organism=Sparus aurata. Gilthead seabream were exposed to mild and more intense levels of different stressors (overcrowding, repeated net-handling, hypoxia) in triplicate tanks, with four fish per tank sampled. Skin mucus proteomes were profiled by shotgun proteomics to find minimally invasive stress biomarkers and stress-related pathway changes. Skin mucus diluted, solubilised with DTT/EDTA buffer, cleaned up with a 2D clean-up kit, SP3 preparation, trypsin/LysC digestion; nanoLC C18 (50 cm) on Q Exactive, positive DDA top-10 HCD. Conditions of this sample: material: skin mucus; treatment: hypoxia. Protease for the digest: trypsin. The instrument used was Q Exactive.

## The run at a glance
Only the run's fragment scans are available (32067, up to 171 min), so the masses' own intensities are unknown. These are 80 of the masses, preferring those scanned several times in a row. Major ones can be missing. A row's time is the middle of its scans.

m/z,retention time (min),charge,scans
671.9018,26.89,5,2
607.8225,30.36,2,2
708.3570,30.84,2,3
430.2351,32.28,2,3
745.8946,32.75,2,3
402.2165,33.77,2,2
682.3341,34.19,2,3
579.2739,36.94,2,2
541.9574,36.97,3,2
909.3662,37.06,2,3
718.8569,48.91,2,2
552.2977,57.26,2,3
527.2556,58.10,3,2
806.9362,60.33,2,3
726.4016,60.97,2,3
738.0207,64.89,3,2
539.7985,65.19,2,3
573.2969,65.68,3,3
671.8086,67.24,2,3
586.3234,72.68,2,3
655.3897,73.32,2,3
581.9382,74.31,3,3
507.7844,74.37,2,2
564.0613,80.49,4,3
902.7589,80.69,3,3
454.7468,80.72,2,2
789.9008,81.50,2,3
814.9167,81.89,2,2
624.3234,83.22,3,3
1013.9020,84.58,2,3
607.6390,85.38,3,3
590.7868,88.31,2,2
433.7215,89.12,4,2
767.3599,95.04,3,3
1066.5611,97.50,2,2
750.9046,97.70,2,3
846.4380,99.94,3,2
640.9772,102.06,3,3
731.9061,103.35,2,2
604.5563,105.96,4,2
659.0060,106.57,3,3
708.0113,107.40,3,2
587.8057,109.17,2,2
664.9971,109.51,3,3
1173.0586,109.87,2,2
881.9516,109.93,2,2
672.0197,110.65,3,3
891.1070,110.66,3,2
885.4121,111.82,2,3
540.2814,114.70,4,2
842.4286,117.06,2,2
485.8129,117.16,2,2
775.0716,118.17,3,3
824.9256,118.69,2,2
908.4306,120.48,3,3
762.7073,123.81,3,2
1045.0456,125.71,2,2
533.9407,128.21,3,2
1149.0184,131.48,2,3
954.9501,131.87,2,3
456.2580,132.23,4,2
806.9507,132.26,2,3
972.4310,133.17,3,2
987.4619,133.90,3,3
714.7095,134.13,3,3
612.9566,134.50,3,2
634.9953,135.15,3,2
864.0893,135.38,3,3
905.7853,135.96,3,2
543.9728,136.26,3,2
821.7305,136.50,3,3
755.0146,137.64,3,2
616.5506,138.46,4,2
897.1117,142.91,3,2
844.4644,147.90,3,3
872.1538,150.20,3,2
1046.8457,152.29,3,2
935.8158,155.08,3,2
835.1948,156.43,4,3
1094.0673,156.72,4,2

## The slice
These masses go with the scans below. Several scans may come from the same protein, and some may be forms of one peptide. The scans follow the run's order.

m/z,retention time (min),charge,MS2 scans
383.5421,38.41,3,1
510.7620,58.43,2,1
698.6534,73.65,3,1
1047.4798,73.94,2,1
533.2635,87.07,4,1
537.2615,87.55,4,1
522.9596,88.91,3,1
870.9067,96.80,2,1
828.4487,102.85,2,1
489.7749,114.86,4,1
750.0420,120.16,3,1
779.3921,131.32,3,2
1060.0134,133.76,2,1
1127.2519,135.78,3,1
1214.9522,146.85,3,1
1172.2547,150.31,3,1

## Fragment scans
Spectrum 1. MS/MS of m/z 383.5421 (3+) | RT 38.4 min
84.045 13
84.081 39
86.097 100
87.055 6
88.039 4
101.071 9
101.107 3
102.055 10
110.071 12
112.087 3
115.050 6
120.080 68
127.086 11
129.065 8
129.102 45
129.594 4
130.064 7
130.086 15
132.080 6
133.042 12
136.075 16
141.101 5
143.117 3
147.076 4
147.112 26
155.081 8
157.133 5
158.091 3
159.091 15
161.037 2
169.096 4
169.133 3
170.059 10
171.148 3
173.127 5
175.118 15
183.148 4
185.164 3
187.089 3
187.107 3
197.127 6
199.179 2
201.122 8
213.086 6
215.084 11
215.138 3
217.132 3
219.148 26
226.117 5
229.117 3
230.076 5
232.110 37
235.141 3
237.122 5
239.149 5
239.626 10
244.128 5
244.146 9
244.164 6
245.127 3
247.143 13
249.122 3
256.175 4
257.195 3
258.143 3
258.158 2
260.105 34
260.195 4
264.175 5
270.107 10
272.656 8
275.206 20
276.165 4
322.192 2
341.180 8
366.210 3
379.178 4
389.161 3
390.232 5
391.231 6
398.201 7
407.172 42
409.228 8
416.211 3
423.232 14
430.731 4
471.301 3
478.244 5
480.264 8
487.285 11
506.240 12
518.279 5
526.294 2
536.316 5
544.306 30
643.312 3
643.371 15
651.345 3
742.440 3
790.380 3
Possible peptides: {"C(+57.02)VFVVGPDKK": "99%"}
Identified fragments:
84.081 Imm-K-NH3
88.039 Imm-D
101.107 Imm-K
120.080 Imm-F
129.102 y1-H2O
129.594 y2-NH3++
130.086 y1-NH3
133.042 a1
147.112 y1
187.107 y3-NH3++
232.110 a2
235.141 y4-H2O++
244.146 y4++
257.195 y2-H2O
260.105 b2
270.107 internal GPD
272.656 y5++
275.206 y2
322.192 y6++
341.180 internal PDK
379.178 a3
389.161 b3-H2O
390.232 y3
398.201 internal GPDK
407.172 b3
478.244 a4
487.285 y4
506.240 b4
526.294 y5-H2O
544.306 y5
643.371 y6
742.440 y7

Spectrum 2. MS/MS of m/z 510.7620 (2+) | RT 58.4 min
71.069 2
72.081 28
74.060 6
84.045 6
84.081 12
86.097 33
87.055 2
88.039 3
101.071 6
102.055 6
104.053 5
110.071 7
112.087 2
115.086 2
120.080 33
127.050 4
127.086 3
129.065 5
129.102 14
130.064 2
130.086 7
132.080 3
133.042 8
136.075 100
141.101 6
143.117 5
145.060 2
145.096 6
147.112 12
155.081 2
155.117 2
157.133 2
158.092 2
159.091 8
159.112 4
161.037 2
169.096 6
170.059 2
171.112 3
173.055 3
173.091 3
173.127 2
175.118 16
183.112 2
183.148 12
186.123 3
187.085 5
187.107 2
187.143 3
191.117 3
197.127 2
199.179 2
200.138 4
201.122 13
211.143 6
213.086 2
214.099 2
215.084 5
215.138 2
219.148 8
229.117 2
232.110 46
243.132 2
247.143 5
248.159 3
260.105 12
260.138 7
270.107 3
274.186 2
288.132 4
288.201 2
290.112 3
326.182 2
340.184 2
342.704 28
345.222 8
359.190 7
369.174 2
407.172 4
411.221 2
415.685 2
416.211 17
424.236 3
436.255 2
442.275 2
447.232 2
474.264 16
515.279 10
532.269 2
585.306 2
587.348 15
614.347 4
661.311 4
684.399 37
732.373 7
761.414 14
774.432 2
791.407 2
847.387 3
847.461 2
Relative to scan 1, the neutral mass is about 128.10 Da lighter. Shared peaks include that scan's b2, b3 and y1. Shifted by that mass: scan 1's y4 to 359.190 (y3 here), y5 to 416.211 (y4 here), y6 to 515.279 (y5 here), y7 to 614.347 (y6 here).
Possible peptides: {"C(+57.02)VFVVGPDK": "99%"}
Identified fragments:
72.081 Imm-V
84.081 Imm-K-NH3
88.039 Imm-D
120.080 Imm-F
129.102 y1-H2O
130.086 y1-NH3
133.042 a1
147.112 y1
232.110 a2
260.105 b2
270.107 internal GPD
359.190 y3
369.174 internal VGPD
407.172 b3
416.211 y4
515.279 y5
614.347 y6
761.414 y7

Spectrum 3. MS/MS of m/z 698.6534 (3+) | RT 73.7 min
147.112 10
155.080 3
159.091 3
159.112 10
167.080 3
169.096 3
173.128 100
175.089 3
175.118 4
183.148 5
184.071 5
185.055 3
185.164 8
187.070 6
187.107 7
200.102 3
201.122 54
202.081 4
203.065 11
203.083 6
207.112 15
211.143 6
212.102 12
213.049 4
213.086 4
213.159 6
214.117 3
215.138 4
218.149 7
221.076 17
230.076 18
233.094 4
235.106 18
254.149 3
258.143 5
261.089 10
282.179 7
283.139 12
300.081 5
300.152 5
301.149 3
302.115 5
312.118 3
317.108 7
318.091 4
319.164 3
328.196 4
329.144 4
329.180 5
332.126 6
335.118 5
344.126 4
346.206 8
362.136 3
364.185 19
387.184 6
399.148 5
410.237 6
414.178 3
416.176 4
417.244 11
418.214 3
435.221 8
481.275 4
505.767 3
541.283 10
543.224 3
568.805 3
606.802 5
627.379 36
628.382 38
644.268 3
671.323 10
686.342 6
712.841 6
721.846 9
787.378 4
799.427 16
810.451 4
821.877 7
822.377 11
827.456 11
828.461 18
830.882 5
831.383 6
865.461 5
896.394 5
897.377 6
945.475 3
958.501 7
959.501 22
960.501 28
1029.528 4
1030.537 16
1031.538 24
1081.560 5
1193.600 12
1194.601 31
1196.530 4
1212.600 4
Possible peptides: {"KKQEGDLPNAMETMSVNDS": "99%"}
Identified fragments:
203.065 y2-H2O
221.076 y2
317.108 y3-H2O
318.091 y3-NH3
335.118 y3
416.176 y4-H2O
505.767 b9++
541.283 b10++
606.802 b11++
671.323 b12++
686.342 b6
712.841 b13-H2O++
721.846 b13++
799.427 b7
821.877 b15-H2O++
822.377 b15-NH3++
830.882 b15++
831.383 b15++ isotope
1081.560 b10
1212.600 b11

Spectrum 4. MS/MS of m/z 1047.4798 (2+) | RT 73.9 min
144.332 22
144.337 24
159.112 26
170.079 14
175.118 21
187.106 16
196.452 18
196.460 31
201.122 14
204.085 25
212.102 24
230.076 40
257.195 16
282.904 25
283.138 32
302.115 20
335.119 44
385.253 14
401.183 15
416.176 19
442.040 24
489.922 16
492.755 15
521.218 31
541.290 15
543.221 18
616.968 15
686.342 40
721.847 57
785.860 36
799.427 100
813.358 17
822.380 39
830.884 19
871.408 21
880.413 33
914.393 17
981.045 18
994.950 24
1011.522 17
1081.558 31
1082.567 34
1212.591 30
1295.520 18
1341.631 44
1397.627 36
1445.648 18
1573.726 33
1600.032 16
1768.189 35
Same neutral mass as scan 3, in a different charge state and at about the same time. The peaks in common include that scan's b6, b7, b10, b11, b13++, b15++ and y3.
Possible peptides: {"KKQEGDLPNAMETMSVNDS": "99%"}
Identified fragments:
159.112 internal SV-CO
187.106 internal SV
212.102 internal PN
230.076 internal ND
257.195 b2
283.138 internal PNA
335.119 y3
385.253 b3
416.176 y4-H2O
521.218 y5
543.221 internal PNAME
686.342 b6
721.847 b13++
799.427 b7
830.884 b15++
871.408 b16-H2O++
880.413 b16++
994.950 b18++
1081.558 b10
1082.567 b10 isotope
1212.591 b11
1295.520 y12
1341.631 b12
1573.726 b14

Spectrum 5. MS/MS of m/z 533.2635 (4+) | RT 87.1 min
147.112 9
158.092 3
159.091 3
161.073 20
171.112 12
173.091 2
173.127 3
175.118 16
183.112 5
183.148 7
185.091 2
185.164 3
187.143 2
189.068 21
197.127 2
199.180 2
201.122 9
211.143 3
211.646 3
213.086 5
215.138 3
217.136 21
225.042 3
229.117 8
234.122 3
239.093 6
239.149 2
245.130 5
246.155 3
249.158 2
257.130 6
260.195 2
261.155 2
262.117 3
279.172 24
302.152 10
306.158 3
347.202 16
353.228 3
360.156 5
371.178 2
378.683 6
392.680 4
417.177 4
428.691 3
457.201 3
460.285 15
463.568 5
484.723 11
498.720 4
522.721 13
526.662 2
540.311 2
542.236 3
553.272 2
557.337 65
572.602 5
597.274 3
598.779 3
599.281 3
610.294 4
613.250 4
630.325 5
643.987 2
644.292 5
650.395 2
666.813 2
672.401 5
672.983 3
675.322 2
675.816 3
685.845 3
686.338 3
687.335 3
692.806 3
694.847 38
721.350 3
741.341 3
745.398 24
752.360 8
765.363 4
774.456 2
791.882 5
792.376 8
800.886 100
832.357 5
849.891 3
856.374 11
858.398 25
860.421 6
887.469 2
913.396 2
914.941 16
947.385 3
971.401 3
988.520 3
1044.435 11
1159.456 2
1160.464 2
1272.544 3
Possible peptides: {"LGMLDPDERDKDGMPLTAR": "99%"}
Identified fragments:
158.092 y1-NH3
161.073 internal GM-CO
171.112 b2
173.091 internal TA
175.118 y1
183.148 internal PL-CO
185.091 internal DP-CO
187.143 internal LT-CO
189.068 internal GM
197.127 internal LT-H2O
201.122 internal LD-CO
211.143 internal PL
213.086 internal DP
215.138 internal LT
217.136 internal ML-CO
229.117 internal LD
245.130 internal ML
246.155 y2
279.172 y5++
302.152 b3
347.202 y3
360.156 internal MLD
417.177 internal GMLD
460.285 y4
463.568 y12+++
540.311 y5-NH3
557.337 y5
572.602 y15+++
610.294 y16+++
613.250 internal PDERD
630.325 y11++
672.983 y18+++
685.845 y12-H2O++
686.338 y12-NH3++
694.847 y12++
745.398 y7
752.360 y13++
791.882 y14-H2O++
792.376 y14-NH3++
800.886 y14++
849.891 y15-NH3++
858.398 y15++
860.421 y8
914.941 y16++
988.520 y9

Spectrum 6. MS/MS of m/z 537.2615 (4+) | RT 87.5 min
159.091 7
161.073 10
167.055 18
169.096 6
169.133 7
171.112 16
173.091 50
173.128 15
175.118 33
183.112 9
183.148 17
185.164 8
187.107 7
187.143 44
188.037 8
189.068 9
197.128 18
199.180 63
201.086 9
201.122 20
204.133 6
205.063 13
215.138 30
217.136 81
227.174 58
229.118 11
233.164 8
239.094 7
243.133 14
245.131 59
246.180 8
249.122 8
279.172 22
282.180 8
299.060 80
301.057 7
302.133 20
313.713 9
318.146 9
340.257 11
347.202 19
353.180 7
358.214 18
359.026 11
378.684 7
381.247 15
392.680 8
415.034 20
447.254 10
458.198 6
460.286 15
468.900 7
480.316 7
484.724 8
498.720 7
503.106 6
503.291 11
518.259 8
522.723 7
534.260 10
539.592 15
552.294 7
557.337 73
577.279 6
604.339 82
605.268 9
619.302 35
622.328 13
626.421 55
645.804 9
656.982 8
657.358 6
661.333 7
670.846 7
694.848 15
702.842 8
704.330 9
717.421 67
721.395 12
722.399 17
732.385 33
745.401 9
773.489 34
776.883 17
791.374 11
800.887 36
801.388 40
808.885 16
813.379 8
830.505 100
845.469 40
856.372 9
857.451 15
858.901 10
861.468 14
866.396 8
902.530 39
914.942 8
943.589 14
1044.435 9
Against scan 5, the neutral mass is about 15.99 Da heavier. Recurring here: scan 5's y3, y4, y5, y5++, y7, y12++, y14++ and y16++. Shifted by that mass: that scan's b3 to 318.146.
Possible peptides: {"LGM(+15.99)LDPDERDKDGMPLTAR": "90%"}
Identified fragments:
171.112 b2
175.118 y1
279.172 y5++
318.146 b3
347.202 y3
460.286 y4
534.260 y14+++
557.337 y5
694.848 y12++
745.401 y7
800.887 y14++
801.388 y14++ isotope
914.942 y16++

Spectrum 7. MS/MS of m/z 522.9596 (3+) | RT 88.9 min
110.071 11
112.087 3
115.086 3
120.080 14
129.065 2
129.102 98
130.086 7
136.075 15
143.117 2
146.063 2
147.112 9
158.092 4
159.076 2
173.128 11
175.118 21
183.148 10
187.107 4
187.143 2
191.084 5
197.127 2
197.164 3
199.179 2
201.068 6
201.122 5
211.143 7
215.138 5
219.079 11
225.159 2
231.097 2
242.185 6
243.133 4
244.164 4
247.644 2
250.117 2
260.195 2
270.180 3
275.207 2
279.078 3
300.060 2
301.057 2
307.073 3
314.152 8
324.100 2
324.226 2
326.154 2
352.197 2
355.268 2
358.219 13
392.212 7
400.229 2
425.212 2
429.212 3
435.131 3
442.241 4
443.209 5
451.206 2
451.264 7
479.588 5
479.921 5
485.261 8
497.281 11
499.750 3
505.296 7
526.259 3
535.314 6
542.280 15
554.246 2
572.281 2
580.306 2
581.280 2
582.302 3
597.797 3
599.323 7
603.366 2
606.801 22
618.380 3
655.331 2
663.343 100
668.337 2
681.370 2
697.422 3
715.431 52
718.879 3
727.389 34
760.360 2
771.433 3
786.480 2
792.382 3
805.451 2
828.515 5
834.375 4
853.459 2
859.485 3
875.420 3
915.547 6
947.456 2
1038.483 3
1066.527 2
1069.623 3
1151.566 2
Possible peptides: {"IKLEAERFEYLR": "99%"}
Identified fragments:
112.087 Imm-R-NH3
120.080 Imm-F
136.075 Imm-Y
158.092 y1-NH3
175.118 y1
225.159 b2-NH3
242.185 b2
355.268 b3
442.241 y6++
443.209 internal LEAE
451.264 y3
485.261 y11+++
542.280 y8++
580.306 y4
597.797 y9-H2O++
606.801 y9++
663.343 y10++
718.879 y11-NH3++
1066.527 y8-NH3
Probable second peptide in the scan: MSIPIISGTK (2+), giving y1 147.112, b2 219.079, y4 392.212, b4 429.212, y5 505.296, y6 618.380, y7 715.431, y8 828.515, y9 915.547

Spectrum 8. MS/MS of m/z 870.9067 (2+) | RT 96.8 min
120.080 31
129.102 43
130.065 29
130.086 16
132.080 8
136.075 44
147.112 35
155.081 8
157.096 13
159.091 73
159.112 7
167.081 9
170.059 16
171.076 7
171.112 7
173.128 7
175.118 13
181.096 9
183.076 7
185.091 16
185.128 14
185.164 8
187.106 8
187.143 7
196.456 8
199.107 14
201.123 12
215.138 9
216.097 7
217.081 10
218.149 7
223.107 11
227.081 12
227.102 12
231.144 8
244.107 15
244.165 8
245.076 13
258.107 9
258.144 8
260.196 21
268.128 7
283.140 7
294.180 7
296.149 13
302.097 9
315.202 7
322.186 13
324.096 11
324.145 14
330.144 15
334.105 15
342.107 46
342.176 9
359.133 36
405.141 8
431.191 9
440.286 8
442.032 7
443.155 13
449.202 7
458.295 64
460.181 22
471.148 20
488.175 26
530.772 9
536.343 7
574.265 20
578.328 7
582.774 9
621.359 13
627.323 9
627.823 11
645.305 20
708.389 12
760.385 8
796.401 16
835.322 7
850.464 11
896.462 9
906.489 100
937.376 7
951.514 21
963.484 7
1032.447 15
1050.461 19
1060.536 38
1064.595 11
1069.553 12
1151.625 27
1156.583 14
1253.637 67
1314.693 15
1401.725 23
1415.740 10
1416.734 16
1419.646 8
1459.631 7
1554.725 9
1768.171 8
Possible peptides: {"WGDEPSYPTSYPTLK": "99%"}
Identified fragments:
129.102 y1-H2O
130.086 y1-NH3
136.075 Imm-Y
147.112 y1
159.091 Imm-W
244.107 b2
260.196 y2
302.097 internal GDE
359.133 b3
440.286 y4-H2O
449.202 internal SYPT
458.295 y4
460.181 a4
488.175 b4
621.359 y5
627.323 y11++
627.823 y11++ isotope
708.389 y6
835.322 b7
906.489 y8
1069.553 y9
1156.583 y10
1253.637 y11
1554.725 y14

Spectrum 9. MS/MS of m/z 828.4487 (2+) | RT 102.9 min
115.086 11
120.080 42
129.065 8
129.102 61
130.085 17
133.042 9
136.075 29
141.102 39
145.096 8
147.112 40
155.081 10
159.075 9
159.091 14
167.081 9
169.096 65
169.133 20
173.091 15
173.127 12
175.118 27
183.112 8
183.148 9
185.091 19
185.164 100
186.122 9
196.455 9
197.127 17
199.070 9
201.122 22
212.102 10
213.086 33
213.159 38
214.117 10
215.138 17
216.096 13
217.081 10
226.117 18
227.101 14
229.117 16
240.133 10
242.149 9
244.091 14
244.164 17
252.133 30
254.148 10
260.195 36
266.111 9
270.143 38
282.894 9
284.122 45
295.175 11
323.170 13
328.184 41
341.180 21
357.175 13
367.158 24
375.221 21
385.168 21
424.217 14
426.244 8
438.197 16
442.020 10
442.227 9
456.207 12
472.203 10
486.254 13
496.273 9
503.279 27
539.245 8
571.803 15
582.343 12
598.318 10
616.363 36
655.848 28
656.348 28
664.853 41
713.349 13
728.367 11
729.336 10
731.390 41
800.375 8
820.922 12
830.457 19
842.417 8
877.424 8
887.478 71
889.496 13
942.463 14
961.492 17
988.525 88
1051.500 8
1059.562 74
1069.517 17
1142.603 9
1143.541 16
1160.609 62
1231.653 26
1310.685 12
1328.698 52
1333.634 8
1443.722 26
Possible peptides: {"VIDPATATGVDLQDIK": "99%"}
Identified fragments:
129.102 y1-H2O
130.085 y1-NH3
141.102 internal PA-CO
145.096 internal AT-CO
147.112 y1
155.081 internal AT-H2O
159.075 internal TG
169.096 internal PA
173.091 internal AT
185.091 internal DP-CO
185.164 a2
201.122 internal ID-CO
213.086 internal DP
213.159 b2
216.096 internal QD-CO
229.117 internal ID
242.149 internal LQ
244.091 internal QD
252.133 internal PAT-H2O
260.195 y2
270.143 internal PAT
284.122 internal DPA
328.184 b3
341.180 internal PATA
357.175 internal DLQ
375.221 y3
385.168 internal DPAT
442.227 internal PATAT
472.203 internal DLQD
486.254 y4-NH3
496.273 b5
503.279 y4
571.803 y11-H2O++
616.363 y5
655.848 y13-H2O++
656.348 y13-H2O++ isotope
664.853 y13++
731.390 y6
830.457 y7
887.478 y8
988.525 y9
1059.562 y10
1142.603 y11-H2O
1160.609 y11
1231.653 y12
1310.685 y13-H2O
1328.698 y13
1443.722 y14

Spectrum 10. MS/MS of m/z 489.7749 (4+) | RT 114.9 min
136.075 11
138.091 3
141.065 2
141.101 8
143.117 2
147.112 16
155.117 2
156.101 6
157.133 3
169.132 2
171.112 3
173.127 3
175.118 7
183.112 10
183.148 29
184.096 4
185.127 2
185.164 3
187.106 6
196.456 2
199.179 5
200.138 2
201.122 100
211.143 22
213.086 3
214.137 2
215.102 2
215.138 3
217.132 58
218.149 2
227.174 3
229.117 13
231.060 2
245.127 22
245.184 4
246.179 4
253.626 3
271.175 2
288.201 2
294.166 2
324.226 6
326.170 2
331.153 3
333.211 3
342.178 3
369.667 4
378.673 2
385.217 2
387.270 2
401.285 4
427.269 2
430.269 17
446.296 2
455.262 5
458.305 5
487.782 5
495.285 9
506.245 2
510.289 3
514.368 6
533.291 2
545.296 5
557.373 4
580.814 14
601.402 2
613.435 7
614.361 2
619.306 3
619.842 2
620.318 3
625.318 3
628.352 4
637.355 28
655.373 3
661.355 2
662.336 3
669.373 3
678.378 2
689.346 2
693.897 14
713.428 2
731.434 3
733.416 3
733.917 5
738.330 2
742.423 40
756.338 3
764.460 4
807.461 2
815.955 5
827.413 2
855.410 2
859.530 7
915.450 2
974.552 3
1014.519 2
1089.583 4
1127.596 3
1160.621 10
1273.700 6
Possible peptides: {"DLPFPIIADDKRELSVK": "99%"}
Identified fragments:
147.112 y1
157.133 internal IA-CO
183.148 internal LP-CO
185.127 internal IA
187.106 internal SV
199.179 internal II-CO
201.122 a2
211.143 internal LP
215.138 y4-NH3++
217.132 internal PF-CO
227.174 internal II
229.117 b2
231.060 internal DD
245.127 internal PF
246.179 y2
324.226 internal PII
326.170 b3
333.211 y3
342.178 internal PFP
430.269 y7++
446.296 y4
455.262 internal LPFP
487.782 y8++
495.285 y13+++
510.289 internal PIIAD
545.296 y9++
580.814 y10++
625.318 internal PIIADD
628.352 y11-H2O++
637.355 y11++
693.897 y12++
713.428 y6-H2O
731.434 y6
733.416 y13-H2O++
733.917 y13-NH3++
742.423 y13++
815.955 y14++
859.530 y7
974.552 y8
1089.583 y9
1160.621 y10
1273.700 y11

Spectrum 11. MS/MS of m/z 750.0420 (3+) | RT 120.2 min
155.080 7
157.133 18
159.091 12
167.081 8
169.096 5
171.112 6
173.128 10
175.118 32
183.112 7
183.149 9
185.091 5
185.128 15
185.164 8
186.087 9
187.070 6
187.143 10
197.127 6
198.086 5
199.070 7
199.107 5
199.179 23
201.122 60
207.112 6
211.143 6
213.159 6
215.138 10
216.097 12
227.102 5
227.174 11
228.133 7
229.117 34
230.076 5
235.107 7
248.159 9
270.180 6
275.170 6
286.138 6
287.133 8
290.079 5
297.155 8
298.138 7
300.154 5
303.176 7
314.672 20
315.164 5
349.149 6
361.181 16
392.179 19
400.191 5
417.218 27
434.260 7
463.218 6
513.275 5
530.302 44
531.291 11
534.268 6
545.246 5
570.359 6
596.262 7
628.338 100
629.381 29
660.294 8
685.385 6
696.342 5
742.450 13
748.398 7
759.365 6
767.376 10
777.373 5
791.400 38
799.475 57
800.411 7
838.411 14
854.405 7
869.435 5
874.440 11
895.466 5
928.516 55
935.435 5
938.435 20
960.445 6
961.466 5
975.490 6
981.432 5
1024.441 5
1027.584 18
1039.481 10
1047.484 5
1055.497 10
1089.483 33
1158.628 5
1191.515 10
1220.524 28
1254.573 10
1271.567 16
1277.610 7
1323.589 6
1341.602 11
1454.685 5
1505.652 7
Possible peptides: {"KLGGTIDDC(+57.02)EMVEGLVLNQR via the M+1 peak": "99%"}
Identified fragments:
175.118 y1
198.086 internal GGT-H2O
216.097 internal GGT
228.133 internal LGG
270.180 internal GLV
286.138 internal VEG
300.154 internal EGL
303.176 y2
400.191 y3-NH3
417.218 y3
513.275 y4-NH3
530.302 y4
545.246 b10++
570.359 b6
660.294 b12++
685.385 b7
742.450 y6
799.475 y7
800.411 b8
928.516 y8
960.445 b9
1027.584 y9
1089.483 b10
1158.628 y10
1220.524 b11
1505.652 b14

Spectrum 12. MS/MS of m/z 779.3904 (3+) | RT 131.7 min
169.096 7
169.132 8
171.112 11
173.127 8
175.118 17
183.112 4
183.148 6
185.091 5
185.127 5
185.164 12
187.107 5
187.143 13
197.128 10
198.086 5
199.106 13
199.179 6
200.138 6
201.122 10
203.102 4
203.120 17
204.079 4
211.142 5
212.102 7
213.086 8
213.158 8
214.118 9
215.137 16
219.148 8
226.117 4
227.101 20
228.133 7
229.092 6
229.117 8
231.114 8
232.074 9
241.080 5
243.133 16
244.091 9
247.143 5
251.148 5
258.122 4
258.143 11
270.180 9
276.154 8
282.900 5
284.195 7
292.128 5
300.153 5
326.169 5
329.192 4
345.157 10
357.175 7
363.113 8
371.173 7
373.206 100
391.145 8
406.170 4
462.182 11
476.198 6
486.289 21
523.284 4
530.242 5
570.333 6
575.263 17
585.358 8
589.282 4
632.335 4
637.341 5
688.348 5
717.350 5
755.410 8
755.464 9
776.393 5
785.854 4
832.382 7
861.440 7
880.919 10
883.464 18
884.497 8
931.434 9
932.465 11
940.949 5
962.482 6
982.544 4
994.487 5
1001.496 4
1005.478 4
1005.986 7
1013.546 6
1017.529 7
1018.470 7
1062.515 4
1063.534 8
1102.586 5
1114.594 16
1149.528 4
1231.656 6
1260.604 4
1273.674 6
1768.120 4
Possible peptides: {"VMC(+57.02)AILENYQTEEGIVIPEK": "99%"}
Identified fragments:
187.107 y3++
203.120 a2
231.114 b2
258.143 y2-H2O
270.180 internal GIV
276.154 y2
300.153 internal EGI
345.157 internal C(+57.02)AI
357.175 internal LEN
363.113 internal MC(+57.02)A
373.206 y3
391.145 b3
406.170 internal NYQ
462.182 b4
476.198 internal MC(+57.02)AI
486.289 y4
575.263 b5
585.358 y5
688.348 b6
755.464 y7
884.497 y8
931.434 b8
1013.546 y9
1114.594 y10

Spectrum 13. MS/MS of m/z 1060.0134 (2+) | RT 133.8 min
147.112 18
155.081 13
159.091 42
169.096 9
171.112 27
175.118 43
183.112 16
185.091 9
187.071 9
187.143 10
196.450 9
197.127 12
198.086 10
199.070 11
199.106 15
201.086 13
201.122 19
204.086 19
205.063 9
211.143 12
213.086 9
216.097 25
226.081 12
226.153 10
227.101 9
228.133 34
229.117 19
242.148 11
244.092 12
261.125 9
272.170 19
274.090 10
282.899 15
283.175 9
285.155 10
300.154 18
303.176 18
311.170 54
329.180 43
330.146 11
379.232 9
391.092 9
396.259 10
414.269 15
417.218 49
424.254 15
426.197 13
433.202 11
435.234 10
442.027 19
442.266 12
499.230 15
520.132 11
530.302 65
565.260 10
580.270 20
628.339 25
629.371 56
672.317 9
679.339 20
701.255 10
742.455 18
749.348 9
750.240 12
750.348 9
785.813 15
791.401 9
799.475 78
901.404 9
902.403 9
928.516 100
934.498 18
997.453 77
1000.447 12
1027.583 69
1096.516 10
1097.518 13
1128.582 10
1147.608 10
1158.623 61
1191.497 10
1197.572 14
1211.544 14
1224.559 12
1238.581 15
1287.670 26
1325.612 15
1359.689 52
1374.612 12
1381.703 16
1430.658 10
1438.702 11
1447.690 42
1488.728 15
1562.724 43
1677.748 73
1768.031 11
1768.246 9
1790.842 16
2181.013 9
Possible peptides: {"LGGTIDDC(+57.02)EMVEGLVLNQR": "99%"}
Identified fragments:
171.112 b2
175.118 y1
187.071 internal EG
198.086 internal GGT-H2O
201.122 internal ID-CO
216.097 internal GGT
228.133 b3
229.117 internal ID
300.154 internal EGL
303.176 y2
311.170 b4-H2O
329.180 b4
391.092 internal DDC(+57.02)
414.269 a5
417.218 y3
424.254 b5-H2O
442.266 b5
520.132 internal DDC(+57.02)E
530.302 y4
629.371 y5
672.317 b7
742.455 y6
799.475 y7
928.516 y8
1027.583 y9
1158.623 y10
1191.497 b11
1287.670 y11
1430.658 y12-NH3
1447.690 y12
1562.724 y13
1677.748 y14
1790.842 y15
Probable second peptide in the scan: NEPDNHQSGGPEGEDC(+57.02)AVVNSYSQTWYDVPC(+57.02)SFAYPR (4+), giving b2 244.092, y2 272.170, y3 435.234, y8 997.453, y9 1096.516, y10 1211.544, y11 1374.612

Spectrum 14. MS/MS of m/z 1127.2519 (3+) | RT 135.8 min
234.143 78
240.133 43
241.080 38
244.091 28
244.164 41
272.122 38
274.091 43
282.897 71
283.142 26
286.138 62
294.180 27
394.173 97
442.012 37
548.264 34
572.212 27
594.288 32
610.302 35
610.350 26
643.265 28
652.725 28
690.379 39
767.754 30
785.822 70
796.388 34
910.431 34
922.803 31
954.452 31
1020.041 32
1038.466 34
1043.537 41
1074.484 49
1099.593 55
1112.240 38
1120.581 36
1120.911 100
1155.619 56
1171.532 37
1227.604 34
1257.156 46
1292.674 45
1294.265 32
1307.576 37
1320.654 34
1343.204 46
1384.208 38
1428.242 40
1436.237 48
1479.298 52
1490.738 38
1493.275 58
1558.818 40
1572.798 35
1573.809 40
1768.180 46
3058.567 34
Possible peptides: {"GVEILTAMSRPVQLSDRETLLNSATTSLC(+57.02)SK via the M+2 peak": "55%", "GVEILTAMSRPVQLSDRETLLN(+0.98)SATTSLC(+57.02)SK via the M+1 peak": "30%"}
Identified fragments (top candidate):
234.143 y2
286.138 b3
394.173 y3
594.288 y5
796.388 y7
954.452 y9
1120.581 prec-H2O+++
1120.911 prec-NH3+++
1155.619 b11
1384.208 b26-NH3++
1436.237 b27++
1572.798 b29++

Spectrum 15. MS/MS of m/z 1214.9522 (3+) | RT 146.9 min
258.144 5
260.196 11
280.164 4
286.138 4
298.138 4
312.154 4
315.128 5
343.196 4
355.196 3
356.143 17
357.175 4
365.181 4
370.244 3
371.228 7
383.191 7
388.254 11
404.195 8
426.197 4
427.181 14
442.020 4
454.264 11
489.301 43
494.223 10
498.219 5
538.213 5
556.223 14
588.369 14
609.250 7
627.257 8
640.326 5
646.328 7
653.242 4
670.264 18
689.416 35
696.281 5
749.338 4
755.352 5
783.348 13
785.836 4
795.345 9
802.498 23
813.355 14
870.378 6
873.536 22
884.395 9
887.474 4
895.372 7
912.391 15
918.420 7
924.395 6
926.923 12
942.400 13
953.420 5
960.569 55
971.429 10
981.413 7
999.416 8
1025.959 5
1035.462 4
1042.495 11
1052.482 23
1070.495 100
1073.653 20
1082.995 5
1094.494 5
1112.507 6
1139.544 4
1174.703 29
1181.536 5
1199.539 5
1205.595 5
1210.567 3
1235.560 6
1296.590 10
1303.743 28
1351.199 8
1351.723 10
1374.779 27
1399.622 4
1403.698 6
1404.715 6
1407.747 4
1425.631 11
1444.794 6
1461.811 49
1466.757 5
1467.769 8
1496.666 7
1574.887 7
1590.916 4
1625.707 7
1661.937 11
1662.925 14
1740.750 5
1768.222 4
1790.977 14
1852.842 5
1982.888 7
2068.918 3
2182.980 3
Possible peptides: {"KEPVGEDESVPEEAENLESLSAETLSALTVTQIK": "90%"}
Identified fragments:
258.144 b2
260.196 y2
286.138 internal VGE
312.154 b6-NH3++
315.128 internal AEN
343.196 internal TQI
355.196 b3
356.143 internal PEE
357.175 internal ENL
370.244 y3-H2O
371.228 y3-NH3
383.191 internal EPVG
388.254 y3
427.181 internal PEEA
454.264 b4
489.301 y4
498.219 internal PVGED
556.223 internal PEEAE
588.369 y5
627.257 internal PVGEDE
640.326 b6
670.264 internal PEEAEN
689.416 y6
755.352 b7
802.498 y7
813.355 b15++
870.378 b16++
873.536 y8
884.395 b8
887.474 y17-NH3++
926.923 b17++
953.420 b9-H2O
960.569 y9
971.429 b9
1025.959 b19-H2O++
1042.495 a10
1052.482 b10-H2O
1070.495 b10
1073.653 y10
1082.995 b20-NH3++
1174.703 y11
1296.590 b12
1303.743 y12
1374.779 y13
1425.631 b13
1444.794 y14-NH3
1461.811 y14
1496.666 b14
1574.887 y15
1625.707 b15
1661.937 y16
1790.977 y17
1852.842 b17
2068.918 b19

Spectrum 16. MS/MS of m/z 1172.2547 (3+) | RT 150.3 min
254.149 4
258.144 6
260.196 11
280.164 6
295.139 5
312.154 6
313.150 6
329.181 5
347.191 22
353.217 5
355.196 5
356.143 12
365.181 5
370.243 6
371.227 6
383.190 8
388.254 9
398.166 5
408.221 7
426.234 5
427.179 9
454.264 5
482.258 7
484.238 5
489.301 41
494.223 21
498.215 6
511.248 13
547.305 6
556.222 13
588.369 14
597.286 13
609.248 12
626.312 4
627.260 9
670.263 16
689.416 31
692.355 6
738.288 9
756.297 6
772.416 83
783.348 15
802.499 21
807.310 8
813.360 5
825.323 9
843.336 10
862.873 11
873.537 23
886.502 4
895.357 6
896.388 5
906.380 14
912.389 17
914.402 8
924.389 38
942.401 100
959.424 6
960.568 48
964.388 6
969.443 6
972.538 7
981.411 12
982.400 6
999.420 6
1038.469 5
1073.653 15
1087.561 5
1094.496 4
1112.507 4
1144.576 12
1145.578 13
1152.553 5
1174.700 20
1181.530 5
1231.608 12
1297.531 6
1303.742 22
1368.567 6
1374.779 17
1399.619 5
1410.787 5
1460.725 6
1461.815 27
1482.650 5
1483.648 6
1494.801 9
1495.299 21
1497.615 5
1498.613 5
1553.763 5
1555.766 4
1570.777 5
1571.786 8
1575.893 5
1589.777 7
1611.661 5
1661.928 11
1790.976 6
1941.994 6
Against scan 15, this peptide measures about 128.09 Da lighter. Recurring here: that scan's y9, y10, y11, y12, y13, y14, y16 and y17. Moved by the same mass: that scan's b7 to 627.260 (b6 here), b8 to 756.297 (b7 here), b9 to 843.336 (b8 here), b10 to 942.401 (b9 here), b13 to 1297.531 (b12 here).
Possible peptides: {"EPVGEDESVPEEAENLESLSAETLSALTVTQIK": "90%"}
Identified fragments:
254.149 internal PVG
260.196 y2
329.181 internal VTQ
355.196 a4
356.143 internal PEE
365.181 b4-H2O
370.243 y3-H2O
371.227 y3-NH3
383.190 b4
388.254 y3
427.179 internal PEEA
489.301 y4
494.223 b5-H2O
498.215 internal PVGED
556.222 internal PEEAE
588.369 y5
609.248 b6-H2O
627.260 b6
670.263 internal PEEAEN
689.416 y6
738.288 b7-H2O
756.297 b7
802.499 y7
825.323 b8-H2O
843.336 b8
873.537 y8
914.402 a9
924.389 b9-H2O
942.401 b9
960.568 y9
1073.653 y10
1174.700 y11
1297.531 b12
1303.742 y12
1368.567 b13
1374.779 y13
1461.815 y14
1497.615 b14
1498.613 b14 isotope
1611.661 b15
1661.928 y16
1790.976 y17
Probable second peptide in the scan: EATNLC(+57.02)NGVLASLNLPAALEDLSGDSIPQSIAEK (3+), giving y3 347.191, y5 547.305, y7 772.416, b9 959.424, y9 972.538, y10 1087.561, y11 1144.576, y12 1231.608, b15 1570.777

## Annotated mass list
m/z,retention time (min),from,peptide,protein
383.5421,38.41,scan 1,C(+57.02)VFVVGPDKK,prdx6
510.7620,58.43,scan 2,C(+57.02)VFVVGPDK,prdx6
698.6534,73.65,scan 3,KKQEGDLPNAMETMSVNDS,SARS1
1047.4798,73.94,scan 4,KKQEGDLPNAMETMSVNDS,SARS1
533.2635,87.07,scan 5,LGMLDPDERDKDGMPLTAR,prdx6
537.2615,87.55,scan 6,LGM(+15.99)LDPDERDKDGMPLTAR,prdx6
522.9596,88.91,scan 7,IKLEAERFEYLR,SARS1
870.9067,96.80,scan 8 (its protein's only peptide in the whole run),WGDEPSYPTSYPTLK,thrap3b (rests on one peptide)
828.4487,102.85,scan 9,VIDPATATGVDLQDIK,CCT4
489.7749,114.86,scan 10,DLPFPIIADDKRELSVK,prdx6
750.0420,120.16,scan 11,KLGGTIDDC(+57.02)EMVEGLVLNQR via the M+1 peak,CCT4
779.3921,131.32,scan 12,VMC(+57.02)AILENYQTEEGIVIPEK,SARS1
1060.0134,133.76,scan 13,LGGTIDDC(+57.02)EMVEGLVLNQR,CCT4
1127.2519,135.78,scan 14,GVEILTAMSRPVQLSDRETLLNSATTSLC(+57.02)SK via the M+2 peak (uncertain),CCT4
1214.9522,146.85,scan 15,KEPVGEDESVPEEAENLESLSAETLSALTVTQIK,SARS1
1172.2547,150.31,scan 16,EPVGEDESVPEEAENLESLSAETLSALTVTQIK,SARS1

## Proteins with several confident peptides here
- Scans 1, 2, 5, 6 and 10: 4 peptides of Peroxiredoxin-6 (prdx6, A0A671V7L5). These scans cover residues 95-140 of its 229 residues.
- Scans 3, 4, 7, 12, 15 and 16: 5 peptides of Serine--tRNA ligase, cytoplasmic (SARS1, A0A671UBC4). These scans cover residues 113-146, 164-175, 478-497 and 535-553 of its 553 residues.
- Scans 9, 11, 13 and 14: 4 peptides of T-complex protein 1 subunit delta (CCT4, A0A671TEU4). These scans cover residues 146-176, 196-211 and 215-234 of its 541 residues.